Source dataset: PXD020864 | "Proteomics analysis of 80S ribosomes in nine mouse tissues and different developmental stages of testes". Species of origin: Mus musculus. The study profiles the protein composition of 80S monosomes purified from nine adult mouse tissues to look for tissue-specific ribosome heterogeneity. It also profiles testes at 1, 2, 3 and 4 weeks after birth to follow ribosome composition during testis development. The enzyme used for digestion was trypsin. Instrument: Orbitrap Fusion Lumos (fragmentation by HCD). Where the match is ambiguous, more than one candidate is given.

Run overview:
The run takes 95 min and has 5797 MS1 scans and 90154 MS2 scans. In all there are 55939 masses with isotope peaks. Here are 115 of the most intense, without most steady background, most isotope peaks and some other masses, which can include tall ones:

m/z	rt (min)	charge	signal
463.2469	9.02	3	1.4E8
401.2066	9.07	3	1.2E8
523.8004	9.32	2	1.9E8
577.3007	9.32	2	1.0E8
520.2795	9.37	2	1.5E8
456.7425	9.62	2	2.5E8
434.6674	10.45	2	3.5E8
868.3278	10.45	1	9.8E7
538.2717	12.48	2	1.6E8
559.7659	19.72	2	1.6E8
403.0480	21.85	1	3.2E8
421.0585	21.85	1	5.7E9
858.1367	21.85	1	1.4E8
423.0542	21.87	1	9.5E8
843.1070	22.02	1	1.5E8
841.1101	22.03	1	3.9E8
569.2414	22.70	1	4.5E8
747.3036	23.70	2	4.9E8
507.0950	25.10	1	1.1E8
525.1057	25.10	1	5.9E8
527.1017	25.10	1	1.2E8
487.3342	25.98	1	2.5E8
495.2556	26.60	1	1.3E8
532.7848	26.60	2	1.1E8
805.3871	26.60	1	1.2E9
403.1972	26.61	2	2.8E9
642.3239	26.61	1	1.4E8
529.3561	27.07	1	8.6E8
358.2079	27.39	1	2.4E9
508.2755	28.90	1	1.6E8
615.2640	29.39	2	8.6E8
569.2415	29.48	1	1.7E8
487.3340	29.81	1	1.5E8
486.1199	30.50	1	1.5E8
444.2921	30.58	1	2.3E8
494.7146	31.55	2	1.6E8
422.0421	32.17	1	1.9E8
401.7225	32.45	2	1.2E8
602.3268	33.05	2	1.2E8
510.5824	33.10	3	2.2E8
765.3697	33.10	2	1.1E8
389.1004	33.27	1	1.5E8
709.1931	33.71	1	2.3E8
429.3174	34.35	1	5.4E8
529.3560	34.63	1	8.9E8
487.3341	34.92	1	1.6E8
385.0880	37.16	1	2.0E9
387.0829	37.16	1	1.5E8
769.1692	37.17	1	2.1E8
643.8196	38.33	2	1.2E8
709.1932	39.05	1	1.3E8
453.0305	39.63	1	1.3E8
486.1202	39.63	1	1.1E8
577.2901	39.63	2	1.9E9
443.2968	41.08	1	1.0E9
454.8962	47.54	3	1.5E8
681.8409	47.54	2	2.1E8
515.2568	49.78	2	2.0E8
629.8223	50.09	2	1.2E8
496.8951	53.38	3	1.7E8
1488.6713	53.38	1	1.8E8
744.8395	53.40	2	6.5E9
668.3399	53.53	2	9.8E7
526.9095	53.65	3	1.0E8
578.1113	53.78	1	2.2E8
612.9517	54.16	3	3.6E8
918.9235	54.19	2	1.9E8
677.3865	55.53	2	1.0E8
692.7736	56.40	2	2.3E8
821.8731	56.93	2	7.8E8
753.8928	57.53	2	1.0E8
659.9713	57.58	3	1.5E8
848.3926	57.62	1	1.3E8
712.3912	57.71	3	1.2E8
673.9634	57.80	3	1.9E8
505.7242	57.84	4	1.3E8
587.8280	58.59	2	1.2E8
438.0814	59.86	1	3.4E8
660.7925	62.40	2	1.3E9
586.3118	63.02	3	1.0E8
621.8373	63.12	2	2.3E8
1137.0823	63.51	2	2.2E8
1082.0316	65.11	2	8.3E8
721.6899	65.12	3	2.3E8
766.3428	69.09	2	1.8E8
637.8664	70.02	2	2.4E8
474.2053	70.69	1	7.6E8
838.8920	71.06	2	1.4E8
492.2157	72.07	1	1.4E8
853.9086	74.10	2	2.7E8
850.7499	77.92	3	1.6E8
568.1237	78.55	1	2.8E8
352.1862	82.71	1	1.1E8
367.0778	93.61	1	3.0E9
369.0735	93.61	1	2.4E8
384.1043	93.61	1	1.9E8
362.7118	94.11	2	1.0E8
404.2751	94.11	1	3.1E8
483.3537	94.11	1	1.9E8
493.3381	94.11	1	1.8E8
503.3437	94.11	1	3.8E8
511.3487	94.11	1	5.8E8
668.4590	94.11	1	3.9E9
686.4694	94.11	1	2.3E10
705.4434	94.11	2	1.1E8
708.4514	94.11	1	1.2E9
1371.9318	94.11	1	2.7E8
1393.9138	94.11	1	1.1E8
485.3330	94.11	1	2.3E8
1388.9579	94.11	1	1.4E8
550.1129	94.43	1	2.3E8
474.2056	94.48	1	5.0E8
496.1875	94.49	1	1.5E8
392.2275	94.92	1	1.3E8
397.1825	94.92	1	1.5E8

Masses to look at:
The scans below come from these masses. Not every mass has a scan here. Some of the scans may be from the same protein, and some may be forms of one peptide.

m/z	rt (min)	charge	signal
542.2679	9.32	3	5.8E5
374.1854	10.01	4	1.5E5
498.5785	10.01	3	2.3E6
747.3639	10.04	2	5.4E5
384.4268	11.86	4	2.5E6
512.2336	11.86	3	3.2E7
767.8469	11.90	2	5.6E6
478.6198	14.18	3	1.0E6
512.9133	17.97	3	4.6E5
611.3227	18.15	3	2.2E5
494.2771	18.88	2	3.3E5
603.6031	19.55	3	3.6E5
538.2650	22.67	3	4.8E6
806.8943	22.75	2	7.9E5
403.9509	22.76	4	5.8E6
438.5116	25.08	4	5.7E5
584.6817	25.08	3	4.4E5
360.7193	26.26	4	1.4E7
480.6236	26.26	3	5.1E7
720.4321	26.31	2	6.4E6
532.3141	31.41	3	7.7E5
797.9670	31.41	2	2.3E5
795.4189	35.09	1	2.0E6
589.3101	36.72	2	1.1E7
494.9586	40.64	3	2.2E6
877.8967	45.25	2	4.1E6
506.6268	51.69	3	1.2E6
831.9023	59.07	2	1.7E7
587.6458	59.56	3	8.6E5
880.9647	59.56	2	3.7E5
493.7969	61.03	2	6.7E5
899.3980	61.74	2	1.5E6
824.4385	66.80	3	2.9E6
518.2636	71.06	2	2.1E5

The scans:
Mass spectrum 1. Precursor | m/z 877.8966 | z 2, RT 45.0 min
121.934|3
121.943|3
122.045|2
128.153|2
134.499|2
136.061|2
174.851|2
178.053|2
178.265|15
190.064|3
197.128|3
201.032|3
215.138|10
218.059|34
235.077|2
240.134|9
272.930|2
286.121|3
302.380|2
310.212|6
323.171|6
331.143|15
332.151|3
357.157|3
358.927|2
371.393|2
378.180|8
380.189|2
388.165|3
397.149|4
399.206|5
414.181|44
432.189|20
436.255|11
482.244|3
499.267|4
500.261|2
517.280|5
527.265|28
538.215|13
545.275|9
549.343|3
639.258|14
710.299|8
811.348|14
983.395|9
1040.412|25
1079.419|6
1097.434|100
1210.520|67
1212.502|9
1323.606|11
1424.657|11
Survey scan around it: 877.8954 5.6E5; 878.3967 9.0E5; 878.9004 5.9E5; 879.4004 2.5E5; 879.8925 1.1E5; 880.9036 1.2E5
Fragment assignments: y3 +C(+57.02)AK 378.18; y4 +C(+57.02) 538.22; y5 +T 639.26; y6 +A 710.30; y7 +T 811.35; y9 +GD 983.40; y10 +G 1040.41; y11 +G 1097.43; y12 +I 1210.52; y13 +I 1323.61; y14 +T 1424.66; b2 +GC(+57.02) 218.06; b3 +I 331.14; b4 +T 432.19; b5 +I 545.28; y11-18 1079.42; b4-18 414.18; b5-18 527.27; a2 190.06; a5 517.28; internal IT-18 197.13; internal IT 215.14
Putative peptide: GC(+57.02)ITIIGGGDTATC(+57.02)C(+57.02)AK
Probability: 99%
Source protein: Phosphoglycerate kinase 1 (Pgk1, P09411)

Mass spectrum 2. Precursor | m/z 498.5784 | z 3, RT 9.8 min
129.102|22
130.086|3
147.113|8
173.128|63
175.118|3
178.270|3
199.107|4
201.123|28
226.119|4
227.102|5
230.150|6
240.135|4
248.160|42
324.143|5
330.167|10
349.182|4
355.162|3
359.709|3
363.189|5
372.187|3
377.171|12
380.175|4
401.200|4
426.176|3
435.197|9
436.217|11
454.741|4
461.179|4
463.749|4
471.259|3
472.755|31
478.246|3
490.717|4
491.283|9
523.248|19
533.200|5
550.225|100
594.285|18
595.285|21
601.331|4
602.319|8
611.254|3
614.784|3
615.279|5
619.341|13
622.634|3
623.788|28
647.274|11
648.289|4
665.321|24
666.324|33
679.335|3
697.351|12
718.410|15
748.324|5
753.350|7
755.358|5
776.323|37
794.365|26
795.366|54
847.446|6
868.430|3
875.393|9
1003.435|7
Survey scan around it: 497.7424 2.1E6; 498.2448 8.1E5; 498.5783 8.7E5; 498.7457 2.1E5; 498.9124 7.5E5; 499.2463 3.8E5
Fragment assignments: y1 +K 147.11; y2 +T 248.16; y3 +D 363.19; y4 +K 491.28; y5 +Q 619.34; y6 +V 718.41; y6(2+) 359.71; y7 +E 847.45; y8(2+) +P 472.76; b3 +RYD 435.20; b4 +D 550.23; b5 +P 647.27; b5(2+) 324.14; b6 +E 776.32; b7 +V 875.39; b8 +Q 1003.44; b10(2+) +KD 623.79; y1-18 129.10; y1-17 130.09; y2-18 230.15; y5-18 601.33; y5-17 602.32; y8-18(2+) 463.75; b4-17 533.20; b10-18(2+) 614.78; b10-17(2+) 615.28; a6 748.32; internal PE-28 199.11; internal PE 227.10; internal QKD 372.19; internal VQKD 471.26; internal PEVQKD 697.35
Putative peptide: RYDDPEVQKDTK
Probability: 99%
Source protein: Stress-70 protein, mitochondrial (Hspa9, P38647)

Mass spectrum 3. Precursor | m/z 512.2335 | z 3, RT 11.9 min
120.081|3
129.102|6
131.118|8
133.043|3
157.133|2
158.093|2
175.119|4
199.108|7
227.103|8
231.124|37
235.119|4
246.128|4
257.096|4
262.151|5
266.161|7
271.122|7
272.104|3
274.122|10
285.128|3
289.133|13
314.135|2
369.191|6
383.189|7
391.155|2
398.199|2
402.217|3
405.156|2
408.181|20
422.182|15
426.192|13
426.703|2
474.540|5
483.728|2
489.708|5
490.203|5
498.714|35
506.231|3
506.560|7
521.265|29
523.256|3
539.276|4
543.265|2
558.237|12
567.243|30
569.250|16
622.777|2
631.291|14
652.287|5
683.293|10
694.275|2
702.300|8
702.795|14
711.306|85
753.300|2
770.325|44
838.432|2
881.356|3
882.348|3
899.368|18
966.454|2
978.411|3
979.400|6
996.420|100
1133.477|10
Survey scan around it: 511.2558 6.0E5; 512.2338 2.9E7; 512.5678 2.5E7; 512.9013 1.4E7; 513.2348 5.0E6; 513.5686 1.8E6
Fragment assignments: y1 +R 175.12; y2 +S 262.15; y3 +C(+57.02) 422.18; y4 +F 569.25; y4(2+) 285.13; y5 +N 683.29; y6 +S 770.33; y7 +E 899.37; y8 +P 996.42; y8(2+) 498.71; y9 +H 1133.48; y9(2+) 567.24; y10(2+) +K 631.29; y11(2+) +C(+57.02) 711.31; y11(3+) 474.54; b2 +IC(+57.02) 274.12; b3 +K 402.22; b4 +H 539.28; b6(2+) +PE 383.19; b7(2+) +S 426.70; b8 +N 966.45; b8(2+) 483.73; y1-17 158.09; y3-17 405.16; y6-17 753.30; y7-18 881.36; y7-17 882.35; y8-18 978.41; y8-17 979.40; y8-18(2+) 489.71; y8-17(2+) 490.20; y9-18(2+) 558.24; y10-17(2+) 622.78; y11-18(2+) 702.30; y11-17(2+) 702.80; b4-18 521.27; a2 246.13; precursor-18(3+) 506.23; precursor-17(3+) 506.56; internal PE-28 199.11; internal PE 227.10; internal HP 235.12; internal KH 266.16; internal C(+57.02)K 289.13; internal PES 314.14; internal C(+57.02)KH 426.19; immonium F 120.08; immonium C(cam) 133.04
Putative peptide: IC(+57.02)KHPESNFC(+57.02)SR
Probability: 99%
Source protein: Alcohol dehydrogenase 1 (Adh1, P00329)

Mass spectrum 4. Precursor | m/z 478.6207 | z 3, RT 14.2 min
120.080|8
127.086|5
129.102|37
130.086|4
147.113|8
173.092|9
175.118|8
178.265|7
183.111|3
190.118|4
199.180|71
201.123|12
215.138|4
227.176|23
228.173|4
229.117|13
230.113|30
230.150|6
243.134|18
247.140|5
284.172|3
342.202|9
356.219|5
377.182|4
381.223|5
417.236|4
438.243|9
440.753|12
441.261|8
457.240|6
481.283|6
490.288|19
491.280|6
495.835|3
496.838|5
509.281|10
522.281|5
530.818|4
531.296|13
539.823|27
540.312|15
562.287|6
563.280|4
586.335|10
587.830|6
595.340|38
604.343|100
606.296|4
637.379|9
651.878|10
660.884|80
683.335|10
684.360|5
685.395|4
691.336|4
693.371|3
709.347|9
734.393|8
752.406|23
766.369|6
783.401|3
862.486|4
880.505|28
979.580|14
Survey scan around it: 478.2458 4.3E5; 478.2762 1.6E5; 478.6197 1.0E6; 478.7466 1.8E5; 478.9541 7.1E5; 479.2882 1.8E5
Fragment assignments: y1 +K 147.11; y2 +H 284.17; y3 +P 381.22; y4 +G 438.24; y5 +A 509.28; y6 +K 637.38; y7 +D 752.41; y8 +K 880.51; y8(2+) 440.75; y9(2+) +V 490.29; y10(2+) +V 539.82; y11(2+) +E 604.34; y12(2+) +L 660.88; b2 +IL 227.18; b3 +E 356.22; y1-18 129.10; y1-17 130.09; y7-18 734.39; y8-18 862.49; y9-18(2+) 481.28; y10-18(2+) 530.82; y11-18(2+) 595.34; y12-18(2+) 651.88; a2 199.18; internal EV-28 201.12; internal LE-28 215.14; internal VK 228.17; internal EV 229.12; internal LE 243.13; internal LEV 342.20
Putative peptide: ILEVVKDKAGPHK
Probability: 99%
Source protein: Cytochrome c oxidase subunit 5A, mitochondrial (Cox5a, P12787)

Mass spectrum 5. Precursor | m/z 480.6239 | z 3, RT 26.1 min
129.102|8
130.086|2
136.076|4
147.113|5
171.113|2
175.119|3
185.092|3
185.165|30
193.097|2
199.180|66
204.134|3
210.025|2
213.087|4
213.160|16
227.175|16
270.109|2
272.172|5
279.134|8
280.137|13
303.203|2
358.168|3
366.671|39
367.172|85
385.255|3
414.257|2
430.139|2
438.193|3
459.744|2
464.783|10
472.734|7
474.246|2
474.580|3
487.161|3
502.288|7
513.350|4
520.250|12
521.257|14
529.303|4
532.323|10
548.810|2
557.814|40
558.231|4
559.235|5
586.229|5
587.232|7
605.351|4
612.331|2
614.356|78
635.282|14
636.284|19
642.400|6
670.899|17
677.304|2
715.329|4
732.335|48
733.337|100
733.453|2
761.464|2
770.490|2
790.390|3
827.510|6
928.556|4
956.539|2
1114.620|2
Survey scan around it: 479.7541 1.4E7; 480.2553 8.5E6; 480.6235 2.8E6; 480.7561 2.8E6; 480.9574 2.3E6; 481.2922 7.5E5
Fragment assignments: y1 +R 175.12; y2 +P 272.17; y3 +L 385.26; y4 +K 513.35; y6 +KE 770.49; y7 +G 827.51; y7(2+) 414.26; y8 +T 928.56; y8(2+) 464.78; y9(2+) +E 529.30; y10 +G 1114.62; y10(2+) 557.81; y11(2+) +L 614.36; y12(2+) +L 670.90; b2 +VL 213.16; y10-18(2+) 548.81; y11-18(2+) 605.35; a2 185.17
Putative peptide: VLLGETGKEKLPR
Probability: 99%
Source protein: Small ribosomal subunit protein uS17 (Rps11, P62281)

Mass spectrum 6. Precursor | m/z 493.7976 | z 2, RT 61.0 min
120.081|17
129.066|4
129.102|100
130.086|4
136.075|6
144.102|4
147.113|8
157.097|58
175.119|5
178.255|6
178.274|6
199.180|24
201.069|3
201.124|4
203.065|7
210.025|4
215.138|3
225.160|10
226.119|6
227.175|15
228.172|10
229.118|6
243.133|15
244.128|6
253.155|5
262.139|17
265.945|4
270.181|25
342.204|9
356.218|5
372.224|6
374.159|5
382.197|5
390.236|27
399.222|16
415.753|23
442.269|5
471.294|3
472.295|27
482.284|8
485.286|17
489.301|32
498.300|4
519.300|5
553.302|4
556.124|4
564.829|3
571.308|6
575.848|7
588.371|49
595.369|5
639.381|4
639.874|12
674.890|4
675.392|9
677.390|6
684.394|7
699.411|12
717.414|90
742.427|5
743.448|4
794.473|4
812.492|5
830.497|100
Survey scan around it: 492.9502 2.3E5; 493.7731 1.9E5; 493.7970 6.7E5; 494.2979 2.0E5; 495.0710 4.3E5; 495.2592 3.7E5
Fragment assignments: y1 +K 147.11; y2 +D 262.14; y3 +K 390.24; y4 +V 489.30; y5 +V 588.37; y6 +E 717.41; y7 +L 830.50; y7(2+) 415.75; b1 +(+43.01)-I 157.10; b2 +L 270.18; b3 +E 399.22; y1-17 130.09; y2-18 244.13; y3-18 372.22; y4-18 471.29; y7-18 812.49; a1 129.10; precursor-17(2+) 485.29; internal EV-28 201.12; internal LE-28 215.14; internal VK 228.17; internal EV 229.12; internal LE 243.13; internal LEV 342.20; internal VVKD 442.27
Putative peptide: (+43.01)-ILEVVKDK
Probability: 85%
Source protein: Cytochrome c oxidase subunit 5A, mitochondrial (Cox5a, P12787)

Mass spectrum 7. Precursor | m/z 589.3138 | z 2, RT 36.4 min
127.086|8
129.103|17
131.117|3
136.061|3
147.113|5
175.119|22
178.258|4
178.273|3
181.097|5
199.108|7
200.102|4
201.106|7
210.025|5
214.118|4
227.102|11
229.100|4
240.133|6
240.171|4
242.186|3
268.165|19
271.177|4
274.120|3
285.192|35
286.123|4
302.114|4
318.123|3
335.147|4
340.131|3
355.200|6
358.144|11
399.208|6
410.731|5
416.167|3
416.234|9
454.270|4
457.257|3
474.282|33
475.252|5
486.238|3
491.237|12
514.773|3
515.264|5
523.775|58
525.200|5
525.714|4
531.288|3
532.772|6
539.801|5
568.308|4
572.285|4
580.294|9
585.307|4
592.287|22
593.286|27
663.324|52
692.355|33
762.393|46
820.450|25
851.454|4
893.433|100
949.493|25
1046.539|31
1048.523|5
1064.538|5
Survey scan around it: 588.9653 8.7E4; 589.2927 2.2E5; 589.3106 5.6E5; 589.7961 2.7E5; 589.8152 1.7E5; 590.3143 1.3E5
Fragment assignments: y1 +R 175.12; y2 +C(+57.02) 335.15; y4 +GV 491.24; y5 +T 592.29; y6 +A 663.32; y7 +V 762.39; y8 +M 893.43; y9 +K(+43.01) 1064.54; y9(2+) 532.77; b2 +IK(+43.01) 285.19; b3 +M 416.23; y2-17 318.12; b2-17 268.17; b3-17 399.21
Putative peptide: IK(+43.01)MVATGVC(+57.02)R
Probability: 90%
Source protein: Alcohol dehydrogenase 1 (Adh1, P00329)

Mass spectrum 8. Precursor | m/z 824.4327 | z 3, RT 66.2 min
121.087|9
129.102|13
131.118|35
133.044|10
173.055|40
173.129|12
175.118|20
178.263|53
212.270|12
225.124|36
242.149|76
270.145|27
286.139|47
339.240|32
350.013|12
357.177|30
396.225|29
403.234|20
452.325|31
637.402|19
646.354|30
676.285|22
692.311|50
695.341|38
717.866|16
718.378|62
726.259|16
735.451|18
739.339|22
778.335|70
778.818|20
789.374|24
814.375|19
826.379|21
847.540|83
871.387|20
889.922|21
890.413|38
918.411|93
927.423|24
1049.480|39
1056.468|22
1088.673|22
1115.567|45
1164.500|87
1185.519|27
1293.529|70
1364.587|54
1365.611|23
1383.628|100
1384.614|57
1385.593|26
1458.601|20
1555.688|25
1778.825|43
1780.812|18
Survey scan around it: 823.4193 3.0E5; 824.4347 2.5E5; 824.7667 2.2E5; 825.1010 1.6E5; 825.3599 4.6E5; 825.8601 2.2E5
Fragment assignments: y6 695.34; y7 +M 826.38; y8 +T 927.42; y9 +E 1056.47; y10 +E 1185.52; y12 +PT 1383.63; y12(2+) 692.31; y16 1778.83; y16(2+) 889.92; y20(2+) 1115.57; b2 +IQ 242.15; b10 1088.67; y1-18 129.10; y12-18 1365.61; b2-17 225.12; internal PLK 339.24; internal LPQG 396.23; internal PLKL 452.33; immonium C(cam) 133.04
Putative peptide: IQPLKLPQGLPTEETMSSTC(+57.02)LK
Probability: 90%
Source protein: Large ribosomal subunit protein uL30m (Mrpl30, Q9D7N6)

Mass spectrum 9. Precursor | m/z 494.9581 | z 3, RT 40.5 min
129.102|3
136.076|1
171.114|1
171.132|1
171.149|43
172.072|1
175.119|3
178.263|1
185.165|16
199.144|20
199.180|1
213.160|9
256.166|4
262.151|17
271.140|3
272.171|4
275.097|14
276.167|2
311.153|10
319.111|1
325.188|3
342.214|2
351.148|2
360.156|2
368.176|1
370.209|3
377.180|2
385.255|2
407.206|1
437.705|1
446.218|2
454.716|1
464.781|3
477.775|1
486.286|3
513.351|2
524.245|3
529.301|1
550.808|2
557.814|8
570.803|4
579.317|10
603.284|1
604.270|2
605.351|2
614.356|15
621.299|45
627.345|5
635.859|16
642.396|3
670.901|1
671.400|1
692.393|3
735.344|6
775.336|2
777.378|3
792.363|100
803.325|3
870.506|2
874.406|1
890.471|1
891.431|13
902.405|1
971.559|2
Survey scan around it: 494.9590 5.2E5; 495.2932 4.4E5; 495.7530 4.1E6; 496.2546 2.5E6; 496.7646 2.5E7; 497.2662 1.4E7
Relative to scan 5, this peptide measures about 43.00 Da heavier. The peaks in common include scan 5's b2, y1, y2, y3 and y4. Shifted by that mass, divided by the ion's charge: scan 5's y7 to 870.51, y8 to 971.56, y8(2+) to 486.29, y9(2+) to 550.81, y10(2+) to 579.32.
Fragment assignments: y1 +R 175.12; y2 +P 272.17; y3 +L 385.26; y4 +K 513.35; y5 +E 642.40; y7 +GK(+43.01) 870.51; y8 +T 971.56; y8(2+) 486.29; y9(2+) +E 550.81; y10(2+) +G 579.32; y11(2+) +L 635.86; y12(2+) +L 692.39; b2 +VL 213.16; y8-17(2+) 477.78; y10-17(2+) 570.80; y11-17(2+) 627.35; a2 185.17
Putative peptide: VLLGETGK(+43.01)EKLPR
Probability: 80%
Not ruled out: (+43.01)-VLLGETGKEKLPR (confidence 5%)
Positional isomers that this scan does not fully resolve.
Source protein: Small ribosomal subunit protein uS17 (Rps11, P62281)

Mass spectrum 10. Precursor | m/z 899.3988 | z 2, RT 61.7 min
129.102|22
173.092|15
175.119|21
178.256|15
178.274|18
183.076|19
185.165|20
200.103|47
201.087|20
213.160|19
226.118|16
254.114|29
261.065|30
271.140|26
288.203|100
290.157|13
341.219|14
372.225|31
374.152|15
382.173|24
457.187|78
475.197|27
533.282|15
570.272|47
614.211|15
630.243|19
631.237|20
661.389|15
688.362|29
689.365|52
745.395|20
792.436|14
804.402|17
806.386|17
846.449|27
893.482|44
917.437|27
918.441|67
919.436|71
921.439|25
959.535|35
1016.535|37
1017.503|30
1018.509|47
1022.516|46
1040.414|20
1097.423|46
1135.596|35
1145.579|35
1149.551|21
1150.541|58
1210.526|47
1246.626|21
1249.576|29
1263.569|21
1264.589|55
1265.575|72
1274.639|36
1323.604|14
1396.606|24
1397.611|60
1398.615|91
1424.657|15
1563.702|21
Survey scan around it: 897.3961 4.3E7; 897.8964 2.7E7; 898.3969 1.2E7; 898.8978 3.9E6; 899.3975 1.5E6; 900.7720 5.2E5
Fragment assignments: y10 1040.41; y11 +G 1097.42; y12 +I 1210.53; y13 +I 1323.60; y14 +T 1424.66; b2 +(+43.01)-GC(+57.02) 261.07; b3 +I 374.15; b4 +T 475.20; y1-18 129.10; b4-18 457.19; b5-18 570.27
Putative peptide: (+43.01)-GC(+57.02)ITIIGGGDTATC(+57.02)C(+57.02)AK
Probability: 35%
Source protein: Phosphoglycerate kinase 1 (Pgk1, P09411), if the peptide is right

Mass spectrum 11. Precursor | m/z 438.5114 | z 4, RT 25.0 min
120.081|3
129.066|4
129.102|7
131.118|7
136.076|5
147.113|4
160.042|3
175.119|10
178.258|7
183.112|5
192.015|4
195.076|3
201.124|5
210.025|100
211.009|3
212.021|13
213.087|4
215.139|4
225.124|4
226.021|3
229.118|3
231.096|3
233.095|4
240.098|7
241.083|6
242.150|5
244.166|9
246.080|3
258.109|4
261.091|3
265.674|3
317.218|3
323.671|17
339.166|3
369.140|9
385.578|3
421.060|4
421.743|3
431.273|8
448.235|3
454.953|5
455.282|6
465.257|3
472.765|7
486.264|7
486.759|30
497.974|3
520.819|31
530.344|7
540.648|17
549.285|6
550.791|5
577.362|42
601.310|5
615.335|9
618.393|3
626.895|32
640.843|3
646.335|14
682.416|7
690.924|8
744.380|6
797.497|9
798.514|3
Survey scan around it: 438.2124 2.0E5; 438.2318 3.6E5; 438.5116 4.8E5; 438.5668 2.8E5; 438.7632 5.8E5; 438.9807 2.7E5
Fragment assignments: y1 +R 175.12; y3 +QK 431.27; y4 +V 530.34; y4(2+) 265.67; y7 +PAV 797.50; y9(2+) +SR 520.82; y10(2+) +L 577.36; y11(2+) +V 626.90; y12(2+) +Q 690.92; b2 +LQ 242.15; y12-17(2+) 682.42; b2-17 225.12
Putative peptide: LQEQVLSRPAVVQKR
Probability: 99%
Source protein: Large ribosomal subunit protein bL28m (Mrpl28, Q9D1B9)

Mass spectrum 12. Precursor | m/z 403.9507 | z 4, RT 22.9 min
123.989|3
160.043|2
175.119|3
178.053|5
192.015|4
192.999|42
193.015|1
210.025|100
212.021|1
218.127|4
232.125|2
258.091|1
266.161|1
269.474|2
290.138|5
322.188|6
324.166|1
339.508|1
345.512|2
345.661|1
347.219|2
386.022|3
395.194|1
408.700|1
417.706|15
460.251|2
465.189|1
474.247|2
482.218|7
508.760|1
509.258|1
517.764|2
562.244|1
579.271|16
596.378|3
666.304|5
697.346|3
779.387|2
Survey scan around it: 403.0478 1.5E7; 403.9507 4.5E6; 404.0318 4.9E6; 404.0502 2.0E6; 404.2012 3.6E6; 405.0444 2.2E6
Fragment assignments: y1 +R 175.12; y2 +F 322.19; y3 +C(+57.02) 482.22; y4 +P 579.27; y4(2+) 290.14; y5 +S 666.30; y6 +L 779.39; b2 +HK 266.16; b6 697.35; b7(2+) +H 417.71; b8(2+) +L 474.25; b9(2+) +S 517.76; b9(3+) 345.51; y3-17 465.19; y4-17 562.24; b7-18(2+) 408.70; b9-18(2+) 508.76; internal SVH 324.17; b9-18(2+)+i 509.26
Putative peptide: HKNMSVHLSPC(+57.02)FR
Probability: 99%
Source protein: Small ribosomal subunit protein uS17 (Rps11, P62281)

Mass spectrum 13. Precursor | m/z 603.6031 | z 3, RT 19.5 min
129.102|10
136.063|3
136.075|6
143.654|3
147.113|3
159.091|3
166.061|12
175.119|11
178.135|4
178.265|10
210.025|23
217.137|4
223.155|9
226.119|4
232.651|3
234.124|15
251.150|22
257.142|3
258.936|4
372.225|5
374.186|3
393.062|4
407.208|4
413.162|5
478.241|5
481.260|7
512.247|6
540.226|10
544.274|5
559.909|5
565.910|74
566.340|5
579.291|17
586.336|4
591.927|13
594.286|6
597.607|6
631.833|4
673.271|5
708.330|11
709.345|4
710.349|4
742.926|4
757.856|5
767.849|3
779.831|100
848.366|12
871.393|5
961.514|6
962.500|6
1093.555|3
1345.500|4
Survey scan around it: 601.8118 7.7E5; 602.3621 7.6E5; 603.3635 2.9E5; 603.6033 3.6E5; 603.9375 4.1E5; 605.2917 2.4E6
Fragment assignments: y1 +R 175.12; y3 +MT 407.21; y4 +A 478.24; y5 +T 579.29; y6 +E 708.33; y7 +Y 871.39; y11(2+) 673.27; y13(2+) +GR 779.83; y14(2+) +H 848.37; y14(3+) 565.91; b2 +LH 251.15; a2 223.16; precursor-18(3+) 597.61; immonium Y 136.08
Putative peptide: LHGRPGC(+57.02)C(+57.02)YETAMTR
Probability: 99%
Source protein: Peroxisomal carnitine O-octanoyltransferase (Crot, Q9DC50)

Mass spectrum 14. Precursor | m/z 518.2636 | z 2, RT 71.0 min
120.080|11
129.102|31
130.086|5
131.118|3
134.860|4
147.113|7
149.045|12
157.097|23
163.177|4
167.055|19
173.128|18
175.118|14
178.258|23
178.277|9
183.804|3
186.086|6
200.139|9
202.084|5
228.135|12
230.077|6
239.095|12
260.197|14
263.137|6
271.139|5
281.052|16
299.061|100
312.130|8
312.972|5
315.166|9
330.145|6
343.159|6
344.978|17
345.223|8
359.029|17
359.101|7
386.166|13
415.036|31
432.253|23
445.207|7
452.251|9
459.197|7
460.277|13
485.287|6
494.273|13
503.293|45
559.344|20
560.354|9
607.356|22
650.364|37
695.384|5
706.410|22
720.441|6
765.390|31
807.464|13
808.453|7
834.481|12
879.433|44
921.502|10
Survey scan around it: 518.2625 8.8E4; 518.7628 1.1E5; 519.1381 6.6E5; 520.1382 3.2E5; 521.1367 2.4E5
Fragment assignments: y1 +R 175.12; y3 +AV 345.22; y4 +S 432.25; y5 +A 503.29; y6 +F 650.36; y7 +D 765.39; y8 +N 879.43; b1 +(+43.01)-L 157.10; b2 +N 271.14; b3 +D 386.17; y5-18 485.29; a1 129.10; immonium F 120.08
Putative peptide: (+43.01)-LNDFASAVR
Probability: 90%
Source protein: Cytochrome c oxidase subunit 5A, mitochondrial (Cox5a, P12787)

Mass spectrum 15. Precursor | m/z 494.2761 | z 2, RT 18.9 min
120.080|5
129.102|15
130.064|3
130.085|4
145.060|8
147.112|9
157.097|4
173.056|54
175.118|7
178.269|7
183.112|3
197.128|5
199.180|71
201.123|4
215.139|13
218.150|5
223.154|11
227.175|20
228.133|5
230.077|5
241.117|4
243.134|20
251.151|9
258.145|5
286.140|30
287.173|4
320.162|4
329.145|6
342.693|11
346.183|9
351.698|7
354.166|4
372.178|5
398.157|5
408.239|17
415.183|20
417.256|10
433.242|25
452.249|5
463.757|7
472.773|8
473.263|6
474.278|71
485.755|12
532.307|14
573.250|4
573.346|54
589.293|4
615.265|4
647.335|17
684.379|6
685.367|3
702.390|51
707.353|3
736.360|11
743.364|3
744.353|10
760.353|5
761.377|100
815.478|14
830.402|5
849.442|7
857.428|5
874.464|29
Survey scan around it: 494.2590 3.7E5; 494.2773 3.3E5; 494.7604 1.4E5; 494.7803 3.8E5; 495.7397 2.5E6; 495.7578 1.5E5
Fragment assignments: y1 +K 147.11; y2 +A 218.15; y4 +SQ 433.24; y5 +V 532.31; y6 +D 647.34; y7 +N 761.38; y8 +L 874.46; b2 +IL 227.18; y1-18 129.10; y1-17 130.09; y2-17 201.12; y5-17(2+) 258.15; y7-18 743.36; y7-17 744.35; y8-17 857.43; a2 199.18; internal NDV 329.15
Putative peptide: ILNDVSQAK
Probability: 99%
Source protein: Peroxisomal carnitine O-octanoyltransferase (Crot, Q9DC50)

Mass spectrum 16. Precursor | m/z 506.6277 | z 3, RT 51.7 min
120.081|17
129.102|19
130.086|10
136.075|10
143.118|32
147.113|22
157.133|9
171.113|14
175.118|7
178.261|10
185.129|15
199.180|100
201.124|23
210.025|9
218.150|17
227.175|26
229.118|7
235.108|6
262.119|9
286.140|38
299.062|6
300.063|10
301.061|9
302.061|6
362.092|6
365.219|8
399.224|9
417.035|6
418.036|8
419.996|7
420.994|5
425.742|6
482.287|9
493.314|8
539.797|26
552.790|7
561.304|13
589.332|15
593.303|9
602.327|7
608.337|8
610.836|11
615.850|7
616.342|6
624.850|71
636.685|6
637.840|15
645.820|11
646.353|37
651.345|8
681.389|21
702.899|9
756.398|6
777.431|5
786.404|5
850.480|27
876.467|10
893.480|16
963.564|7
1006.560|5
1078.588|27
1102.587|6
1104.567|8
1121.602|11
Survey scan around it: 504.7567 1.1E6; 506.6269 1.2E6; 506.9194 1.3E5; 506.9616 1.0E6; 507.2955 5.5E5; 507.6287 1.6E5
Fragment assignments: none
Putative peptide: no confident match

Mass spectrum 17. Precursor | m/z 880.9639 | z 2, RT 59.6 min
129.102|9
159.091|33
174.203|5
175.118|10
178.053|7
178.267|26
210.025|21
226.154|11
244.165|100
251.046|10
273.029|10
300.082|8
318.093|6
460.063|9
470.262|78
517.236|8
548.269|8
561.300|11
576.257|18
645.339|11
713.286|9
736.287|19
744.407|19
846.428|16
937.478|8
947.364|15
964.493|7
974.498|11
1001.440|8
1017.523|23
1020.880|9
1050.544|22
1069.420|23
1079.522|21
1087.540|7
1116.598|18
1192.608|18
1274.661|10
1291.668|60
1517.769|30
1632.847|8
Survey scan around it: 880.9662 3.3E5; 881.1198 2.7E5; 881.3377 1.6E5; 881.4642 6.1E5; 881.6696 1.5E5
Fragment assignments: y2 +PK 244.17; y4 +PE 470.26; y9 1017.52; y10 +V 1116.60; y15 1632.85; b6 645.34; b7 +V 744.41; b9 +GY 964.49; b10 +D 1079.52; b11 +L 1192.61; b12 +V 1291.67; b14 +PE 1517.77; y1-18 129.10; y2-18 226.15; b12-17 1274.66
Putative peptide: KGMNTLVGYDLVPEPK
Probability: 99%
Source protein: Cytochrome c oxidase subunit 5A, mitochondrial (Cox5a, P12787)

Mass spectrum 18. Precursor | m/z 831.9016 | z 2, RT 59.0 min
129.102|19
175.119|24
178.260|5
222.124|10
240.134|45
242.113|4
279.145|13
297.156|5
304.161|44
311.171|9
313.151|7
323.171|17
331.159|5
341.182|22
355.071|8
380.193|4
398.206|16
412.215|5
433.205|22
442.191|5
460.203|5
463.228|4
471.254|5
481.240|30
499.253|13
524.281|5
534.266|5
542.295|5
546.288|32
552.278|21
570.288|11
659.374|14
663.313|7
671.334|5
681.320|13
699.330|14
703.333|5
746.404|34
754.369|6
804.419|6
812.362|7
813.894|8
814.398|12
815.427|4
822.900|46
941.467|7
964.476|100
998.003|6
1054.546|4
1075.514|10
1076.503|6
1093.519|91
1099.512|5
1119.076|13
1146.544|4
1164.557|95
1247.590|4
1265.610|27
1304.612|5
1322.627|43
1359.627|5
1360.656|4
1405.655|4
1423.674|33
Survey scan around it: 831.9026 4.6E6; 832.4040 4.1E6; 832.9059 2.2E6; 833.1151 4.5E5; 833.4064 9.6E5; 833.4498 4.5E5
Fragment assignments: none
Putative peptide: unknown

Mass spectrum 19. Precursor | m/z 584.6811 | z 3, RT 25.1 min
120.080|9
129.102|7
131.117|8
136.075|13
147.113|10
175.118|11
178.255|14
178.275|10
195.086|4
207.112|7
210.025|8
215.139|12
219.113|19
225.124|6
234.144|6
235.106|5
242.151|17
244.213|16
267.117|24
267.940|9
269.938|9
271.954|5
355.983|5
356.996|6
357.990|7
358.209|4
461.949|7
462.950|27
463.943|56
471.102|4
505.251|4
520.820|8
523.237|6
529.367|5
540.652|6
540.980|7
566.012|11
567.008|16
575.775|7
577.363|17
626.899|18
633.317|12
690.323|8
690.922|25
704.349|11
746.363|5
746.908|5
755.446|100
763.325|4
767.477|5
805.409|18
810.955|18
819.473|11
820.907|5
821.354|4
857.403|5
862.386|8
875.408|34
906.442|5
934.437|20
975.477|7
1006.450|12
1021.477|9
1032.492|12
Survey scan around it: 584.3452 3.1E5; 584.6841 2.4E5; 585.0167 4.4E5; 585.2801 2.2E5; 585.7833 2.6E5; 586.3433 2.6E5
Fragment assignments: y1 +R 175.12; y9(2+) 520.82; y10(2+) +L 577.36; y11(2+) +V 626.90; y12(2+) +Q 690.92; y13(2+) +E 755.45; y14(2+) +Q 819.47; b2 +LQ 242.15; y14-17(2+) 810.96; b2-17 225.12
Putative peptide: LQEQVLSRPAVVQKR picked at isotope +1
Probability: 99%
Source protein: Large ribosomal subunit protein bL28m (Mrpl28, Q9D1B9)

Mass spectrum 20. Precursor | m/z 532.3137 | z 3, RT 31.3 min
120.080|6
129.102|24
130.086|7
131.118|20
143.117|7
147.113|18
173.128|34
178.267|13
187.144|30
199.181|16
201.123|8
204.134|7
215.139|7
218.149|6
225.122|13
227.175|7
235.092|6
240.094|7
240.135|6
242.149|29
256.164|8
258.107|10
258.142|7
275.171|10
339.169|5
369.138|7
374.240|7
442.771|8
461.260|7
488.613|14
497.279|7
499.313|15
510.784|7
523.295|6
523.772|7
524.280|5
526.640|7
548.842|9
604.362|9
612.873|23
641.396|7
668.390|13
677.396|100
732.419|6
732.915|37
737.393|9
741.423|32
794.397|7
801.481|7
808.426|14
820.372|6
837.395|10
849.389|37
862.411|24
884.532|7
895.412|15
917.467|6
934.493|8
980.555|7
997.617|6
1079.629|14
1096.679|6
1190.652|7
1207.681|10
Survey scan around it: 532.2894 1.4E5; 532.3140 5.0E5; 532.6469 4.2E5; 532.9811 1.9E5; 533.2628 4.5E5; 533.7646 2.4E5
Relative to scan 11, the neutral mass is about 156.10 Da lighter. Recurring here: that scan's b2. Shifted by that mass, divided by the ion's charge: that scan's y3 to 275.17 (y2 here), y4 to 374.24 (y3 here), y7 to 641.40 (y6 here), y9(2+) to 442.77 (y8(2+) here), y10(2+) to 499.31 (y9(2+) here).
Fragment assignments: y1 +K 147.11; y2 +Q 275.17; y3 +V 374.24; y6 +PAV 641.40; y8 +SR 884.53; y8(2+) 442.77; y9 +L 997.62; y9(2+) 499.31; y10 +V 1096.68; y10(2+) 548.84; y11(2+) +Q 612.87; y12(2+) +E 677.40; y13(2+) +Q 741.42; b2 +LQ 242.15; y1-18 129.10; y1-17 130.09; y2-17 258.14; y11-17(2+) 604.36; y12-18(2+) 668.39; y13-18(2+) 732.42; y13-17(2+) 732.92; b2-17 225.12; precursor-17(3+) 526.64; internal LS-28 173.13; internal LS 201.12; internal QE 258.11
Putative peptide: LQEQVLSRPAVVQK
Probability: 99%
Source protein: Large ribosomal subunit protein bL28m (Mrpl28, Q9D1B9)

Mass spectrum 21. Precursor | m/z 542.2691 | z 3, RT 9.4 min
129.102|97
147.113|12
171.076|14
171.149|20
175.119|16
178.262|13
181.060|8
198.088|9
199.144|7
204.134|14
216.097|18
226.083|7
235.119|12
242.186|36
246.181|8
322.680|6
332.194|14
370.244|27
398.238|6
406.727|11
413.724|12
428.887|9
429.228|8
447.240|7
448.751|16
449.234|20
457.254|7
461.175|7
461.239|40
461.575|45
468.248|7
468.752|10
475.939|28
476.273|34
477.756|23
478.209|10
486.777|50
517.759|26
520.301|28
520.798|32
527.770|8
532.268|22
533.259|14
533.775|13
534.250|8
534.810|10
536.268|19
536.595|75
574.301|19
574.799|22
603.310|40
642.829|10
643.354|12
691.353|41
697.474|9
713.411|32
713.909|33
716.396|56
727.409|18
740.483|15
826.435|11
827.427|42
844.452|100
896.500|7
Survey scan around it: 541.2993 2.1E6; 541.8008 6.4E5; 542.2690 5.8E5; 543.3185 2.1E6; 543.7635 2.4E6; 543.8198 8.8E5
Fragment assignments: y1 +R 175.12; y7(2+) 449.23; y8(2+) +H 517.76; y9(2+) +L 574.30; y10(2+) +H 642.83; y10(3+) 428.89; y11(2+) +P 691.35; y11(3+) 461.24; b4 478.21; b2-18 226.08; b4-17 461.18; a2 216.10; precursor-18(3+) 536.27; precursor-17(3+) 536.60; y11(3+)+i 461.58; y9(2+)+i 574.80
Putative peptide: QDPHLHPENPERR
Probability: 99%
Source protein: Large ribosomal subunit protein bL28m (Mrpl28, Q9D1B9)

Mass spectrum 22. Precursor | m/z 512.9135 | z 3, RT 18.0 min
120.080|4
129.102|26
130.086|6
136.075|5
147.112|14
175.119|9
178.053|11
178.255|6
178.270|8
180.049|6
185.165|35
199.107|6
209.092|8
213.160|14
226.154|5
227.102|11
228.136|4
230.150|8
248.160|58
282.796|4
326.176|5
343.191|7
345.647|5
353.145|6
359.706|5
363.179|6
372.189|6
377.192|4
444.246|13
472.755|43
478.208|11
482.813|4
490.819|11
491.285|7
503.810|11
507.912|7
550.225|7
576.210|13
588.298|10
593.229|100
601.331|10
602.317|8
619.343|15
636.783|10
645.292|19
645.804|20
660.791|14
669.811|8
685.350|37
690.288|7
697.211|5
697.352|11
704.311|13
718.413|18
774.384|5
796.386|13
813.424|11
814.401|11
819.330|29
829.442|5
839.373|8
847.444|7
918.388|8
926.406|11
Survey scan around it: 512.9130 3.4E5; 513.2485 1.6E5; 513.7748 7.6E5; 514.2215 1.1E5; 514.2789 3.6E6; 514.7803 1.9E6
Against scan 2, the neutral mass is about 43.01 Da heavier. Shared peaks include that scan's y1, y2, y4, y5, y6, y6(2+), y7 and y8(2+). Moved by the same mass, divided by the ion's charge: that scan's b3 to 478.21, b4 to 593.23, b5 to 690.29, b5(2+) to 345.65, b6 to 819.33.
Fragment assignments: y1 +K 147.11; y2 +T 248.16; y4 +KD 491.29; y5 +Q 619.34; y6 +V 718.41; y6(2+) 359.71; y7 +E 847.44; y8(2+) +P 472.76; b2 +(+43.01)-RY 363.18; b3 +D 478.21; b4 +D 593.23; b5 +P 690.29; b5(2+) 345.65; b6 +E 819.33; b7 +V 918.39; b10(2+) +QKD 645.29; y1-18 129.10; y1-17 130.09; y2-18 230.15; y5-18 601.33; y5-17 602.32; y7-18 829.44; y11-17(2+) 660.79; b4-17 576.21; b10-17(2+) 636.78; internal PE-28 199.11; internal PE-18 209.09; internal PE 227.10; internal VQ 228.14; internal QKD 372.19; internal PEVQKD 697.35; immonium Y 136.08
Putative peptide: (+43.01)-RYDDPEVQKDTK
Probability: 85%
Source protein: Stress-70 protein, mitochondrial (Hspa9, P38647)

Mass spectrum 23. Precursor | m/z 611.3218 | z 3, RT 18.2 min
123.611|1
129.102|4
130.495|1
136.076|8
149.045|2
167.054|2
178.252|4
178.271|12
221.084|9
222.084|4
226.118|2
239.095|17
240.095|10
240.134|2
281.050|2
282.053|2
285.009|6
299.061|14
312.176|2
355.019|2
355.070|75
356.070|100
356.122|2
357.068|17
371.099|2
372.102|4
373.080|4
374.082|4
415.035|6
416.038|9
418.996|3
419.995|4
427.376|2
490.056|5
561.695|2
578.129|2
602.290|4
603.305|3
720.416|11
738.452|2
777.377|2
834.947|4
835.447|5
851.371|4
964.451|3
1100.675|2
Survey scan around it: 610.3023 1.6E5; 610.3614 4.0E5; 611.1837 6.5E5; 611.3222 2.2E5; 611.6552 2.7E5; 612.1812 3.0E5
Fragment assignments: y6 738.45; y9 +PHK 1100.68; y12(2+) +PQN 720.42; y15(2+) +GGD 834.95; immonium Y 136.08; y15(2+)+i 835.45
Putative peptide: YGGDPQNPHKLHIVTR
Probability: 90%
Source protein: Large ribosomal subunit protein uL30m (Mrpl30, Q9D7N6)

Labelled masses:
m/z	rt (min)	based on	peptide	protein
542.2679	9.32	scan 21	QDPHLHPENPERR	Mrpl28
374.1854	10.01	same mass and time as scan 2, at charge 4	RYDDPEVQKDTK	Hspa9
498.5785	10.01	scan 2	RYDDPEVQKDTK	Hspa9
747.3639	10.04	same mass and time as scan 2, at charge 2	RYDDPEVQKDTK	Hspa9
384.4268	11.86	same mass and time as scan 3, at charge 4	IC(+57.02)KHPESNFC(+57.02)SR	Adh1
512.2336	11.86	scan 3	IC(+57.02)KHPESNFC(+57.02)SR	Adh1
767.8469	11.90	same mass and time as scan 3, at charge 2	IC(+57.02)KHPESNFC(+57.02)SR	Adh1
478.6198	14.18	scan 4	ILEVVKDKAGPHK	Cox5a
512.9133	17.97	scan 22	(+43.01)-RYDDPEVQKDTK	Hspa9
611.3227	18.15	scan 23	YGGDPQNPHKLHIVTR	Mrpl30
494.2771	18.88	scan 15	ILNDVSQAK	Crot
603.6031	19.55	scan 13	LHGRPGC(+57.02)C(+57.02)YETAMTR	Crot
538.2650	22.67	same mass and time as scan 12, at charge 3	HKNMSVHLSPC(+57.02)FR	Rps11
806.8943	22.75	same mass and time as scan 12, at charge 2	HKNMSVHLSPC(+57.02)FR	Rps11
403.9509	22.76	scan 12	HKNMSVHLSPC(+57.02)FR	Rps11
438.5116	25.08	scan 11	LQEQVLSRPAVVQKR	Mrpl28
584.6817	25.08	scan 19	LQEQVLSRPAVVQKR picked at isotope +1	Mrpl28
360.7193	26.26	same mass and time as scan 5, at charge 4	VLLGETGKEKLPR	Rps11
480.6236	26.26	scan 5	VLLGETGKEKLPR	Rps11
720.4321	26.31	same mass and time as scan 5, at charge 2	VLLGETGKEKLPR	Rps11
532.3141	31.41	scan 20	LQEQVLSRPAVVQK	Mrpl28
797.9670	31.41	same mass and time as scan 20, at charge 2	LQEQVLSRPAVVQK	Mrpl28
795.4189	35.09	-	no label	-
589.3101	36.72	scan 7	IK(+43.01)MVATGVC(+57.02)R	Adh1
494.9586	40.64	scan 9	VLLGETGK(+43.01)EKLPR (site uncertain)	Rps11
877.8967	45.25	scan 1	GC(+57.02)ITIIGGGDTATC(+57.02)C(+57.02)AK	Pgk1
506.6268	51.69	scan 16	no label	-
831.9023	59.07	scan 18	no label	-
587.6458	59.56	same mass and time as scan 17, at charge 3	KGMNTLVGYDLVPEPK	Cox5a
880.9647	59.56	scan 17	KGMNTLVGYDLVPEPK	Cox5a
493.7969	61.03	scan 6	(+43.01)-ILEVVKDK	Cox5a
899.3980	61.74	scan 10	(+43.01)-GC(+57.02)ITIIGGGDTATC(+57.02)C(+57.02)AK (only a guess)	Pgk1, if the peptide is right
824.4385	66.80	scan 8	IQPLKLPQGLPTEETMSSTC(+57.02)LK	Mrpl30
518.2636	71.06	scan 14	(+43.01)-LNDFASAVR	Cox5a

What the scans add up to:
- Scans 3 and 7: 2 peptides of Alcohol dehydrogenase 1 (Adh1, P00329). These scans cover residues 39-48 and 103-114 of its 375 residues.
- Scans 4, 6, 14 and 17: 4 peptides of Cytochrome c oxidase subunit 5A, mitochondrial (Cox5a, P12787). These scans cover residues 68-83 and 95-116 of its 146 residues.
- Scans 5, 9 and 12: 2 peptides of Small ribosomal subunit protein uS17 (Rps11, P62281). These scans cover residues 23-35 and 106-118 of its 158 residues.
- Scans 8 and 23: 2 peptides of Large ribosomal subunit protein uL30m (Mrpl30, Q9D7N6). These scans cover residues 56-71 and 119-140 of its 160 residues.
- Scans 11, 19, 20 and 21: 3 peptides of Large ribosomal subunit protein bL28m (Mrpl28, Q9D1B9). These scans cover residues 172-184 and 238-252 of its 257 residues.
- Scans 13 and 15: 2 peptides of Peroxisomal carnitine O-octanoyltransferase (Crot, Q9DC50). These scans cover residues 376-384 and 431-445 of its 612 residues.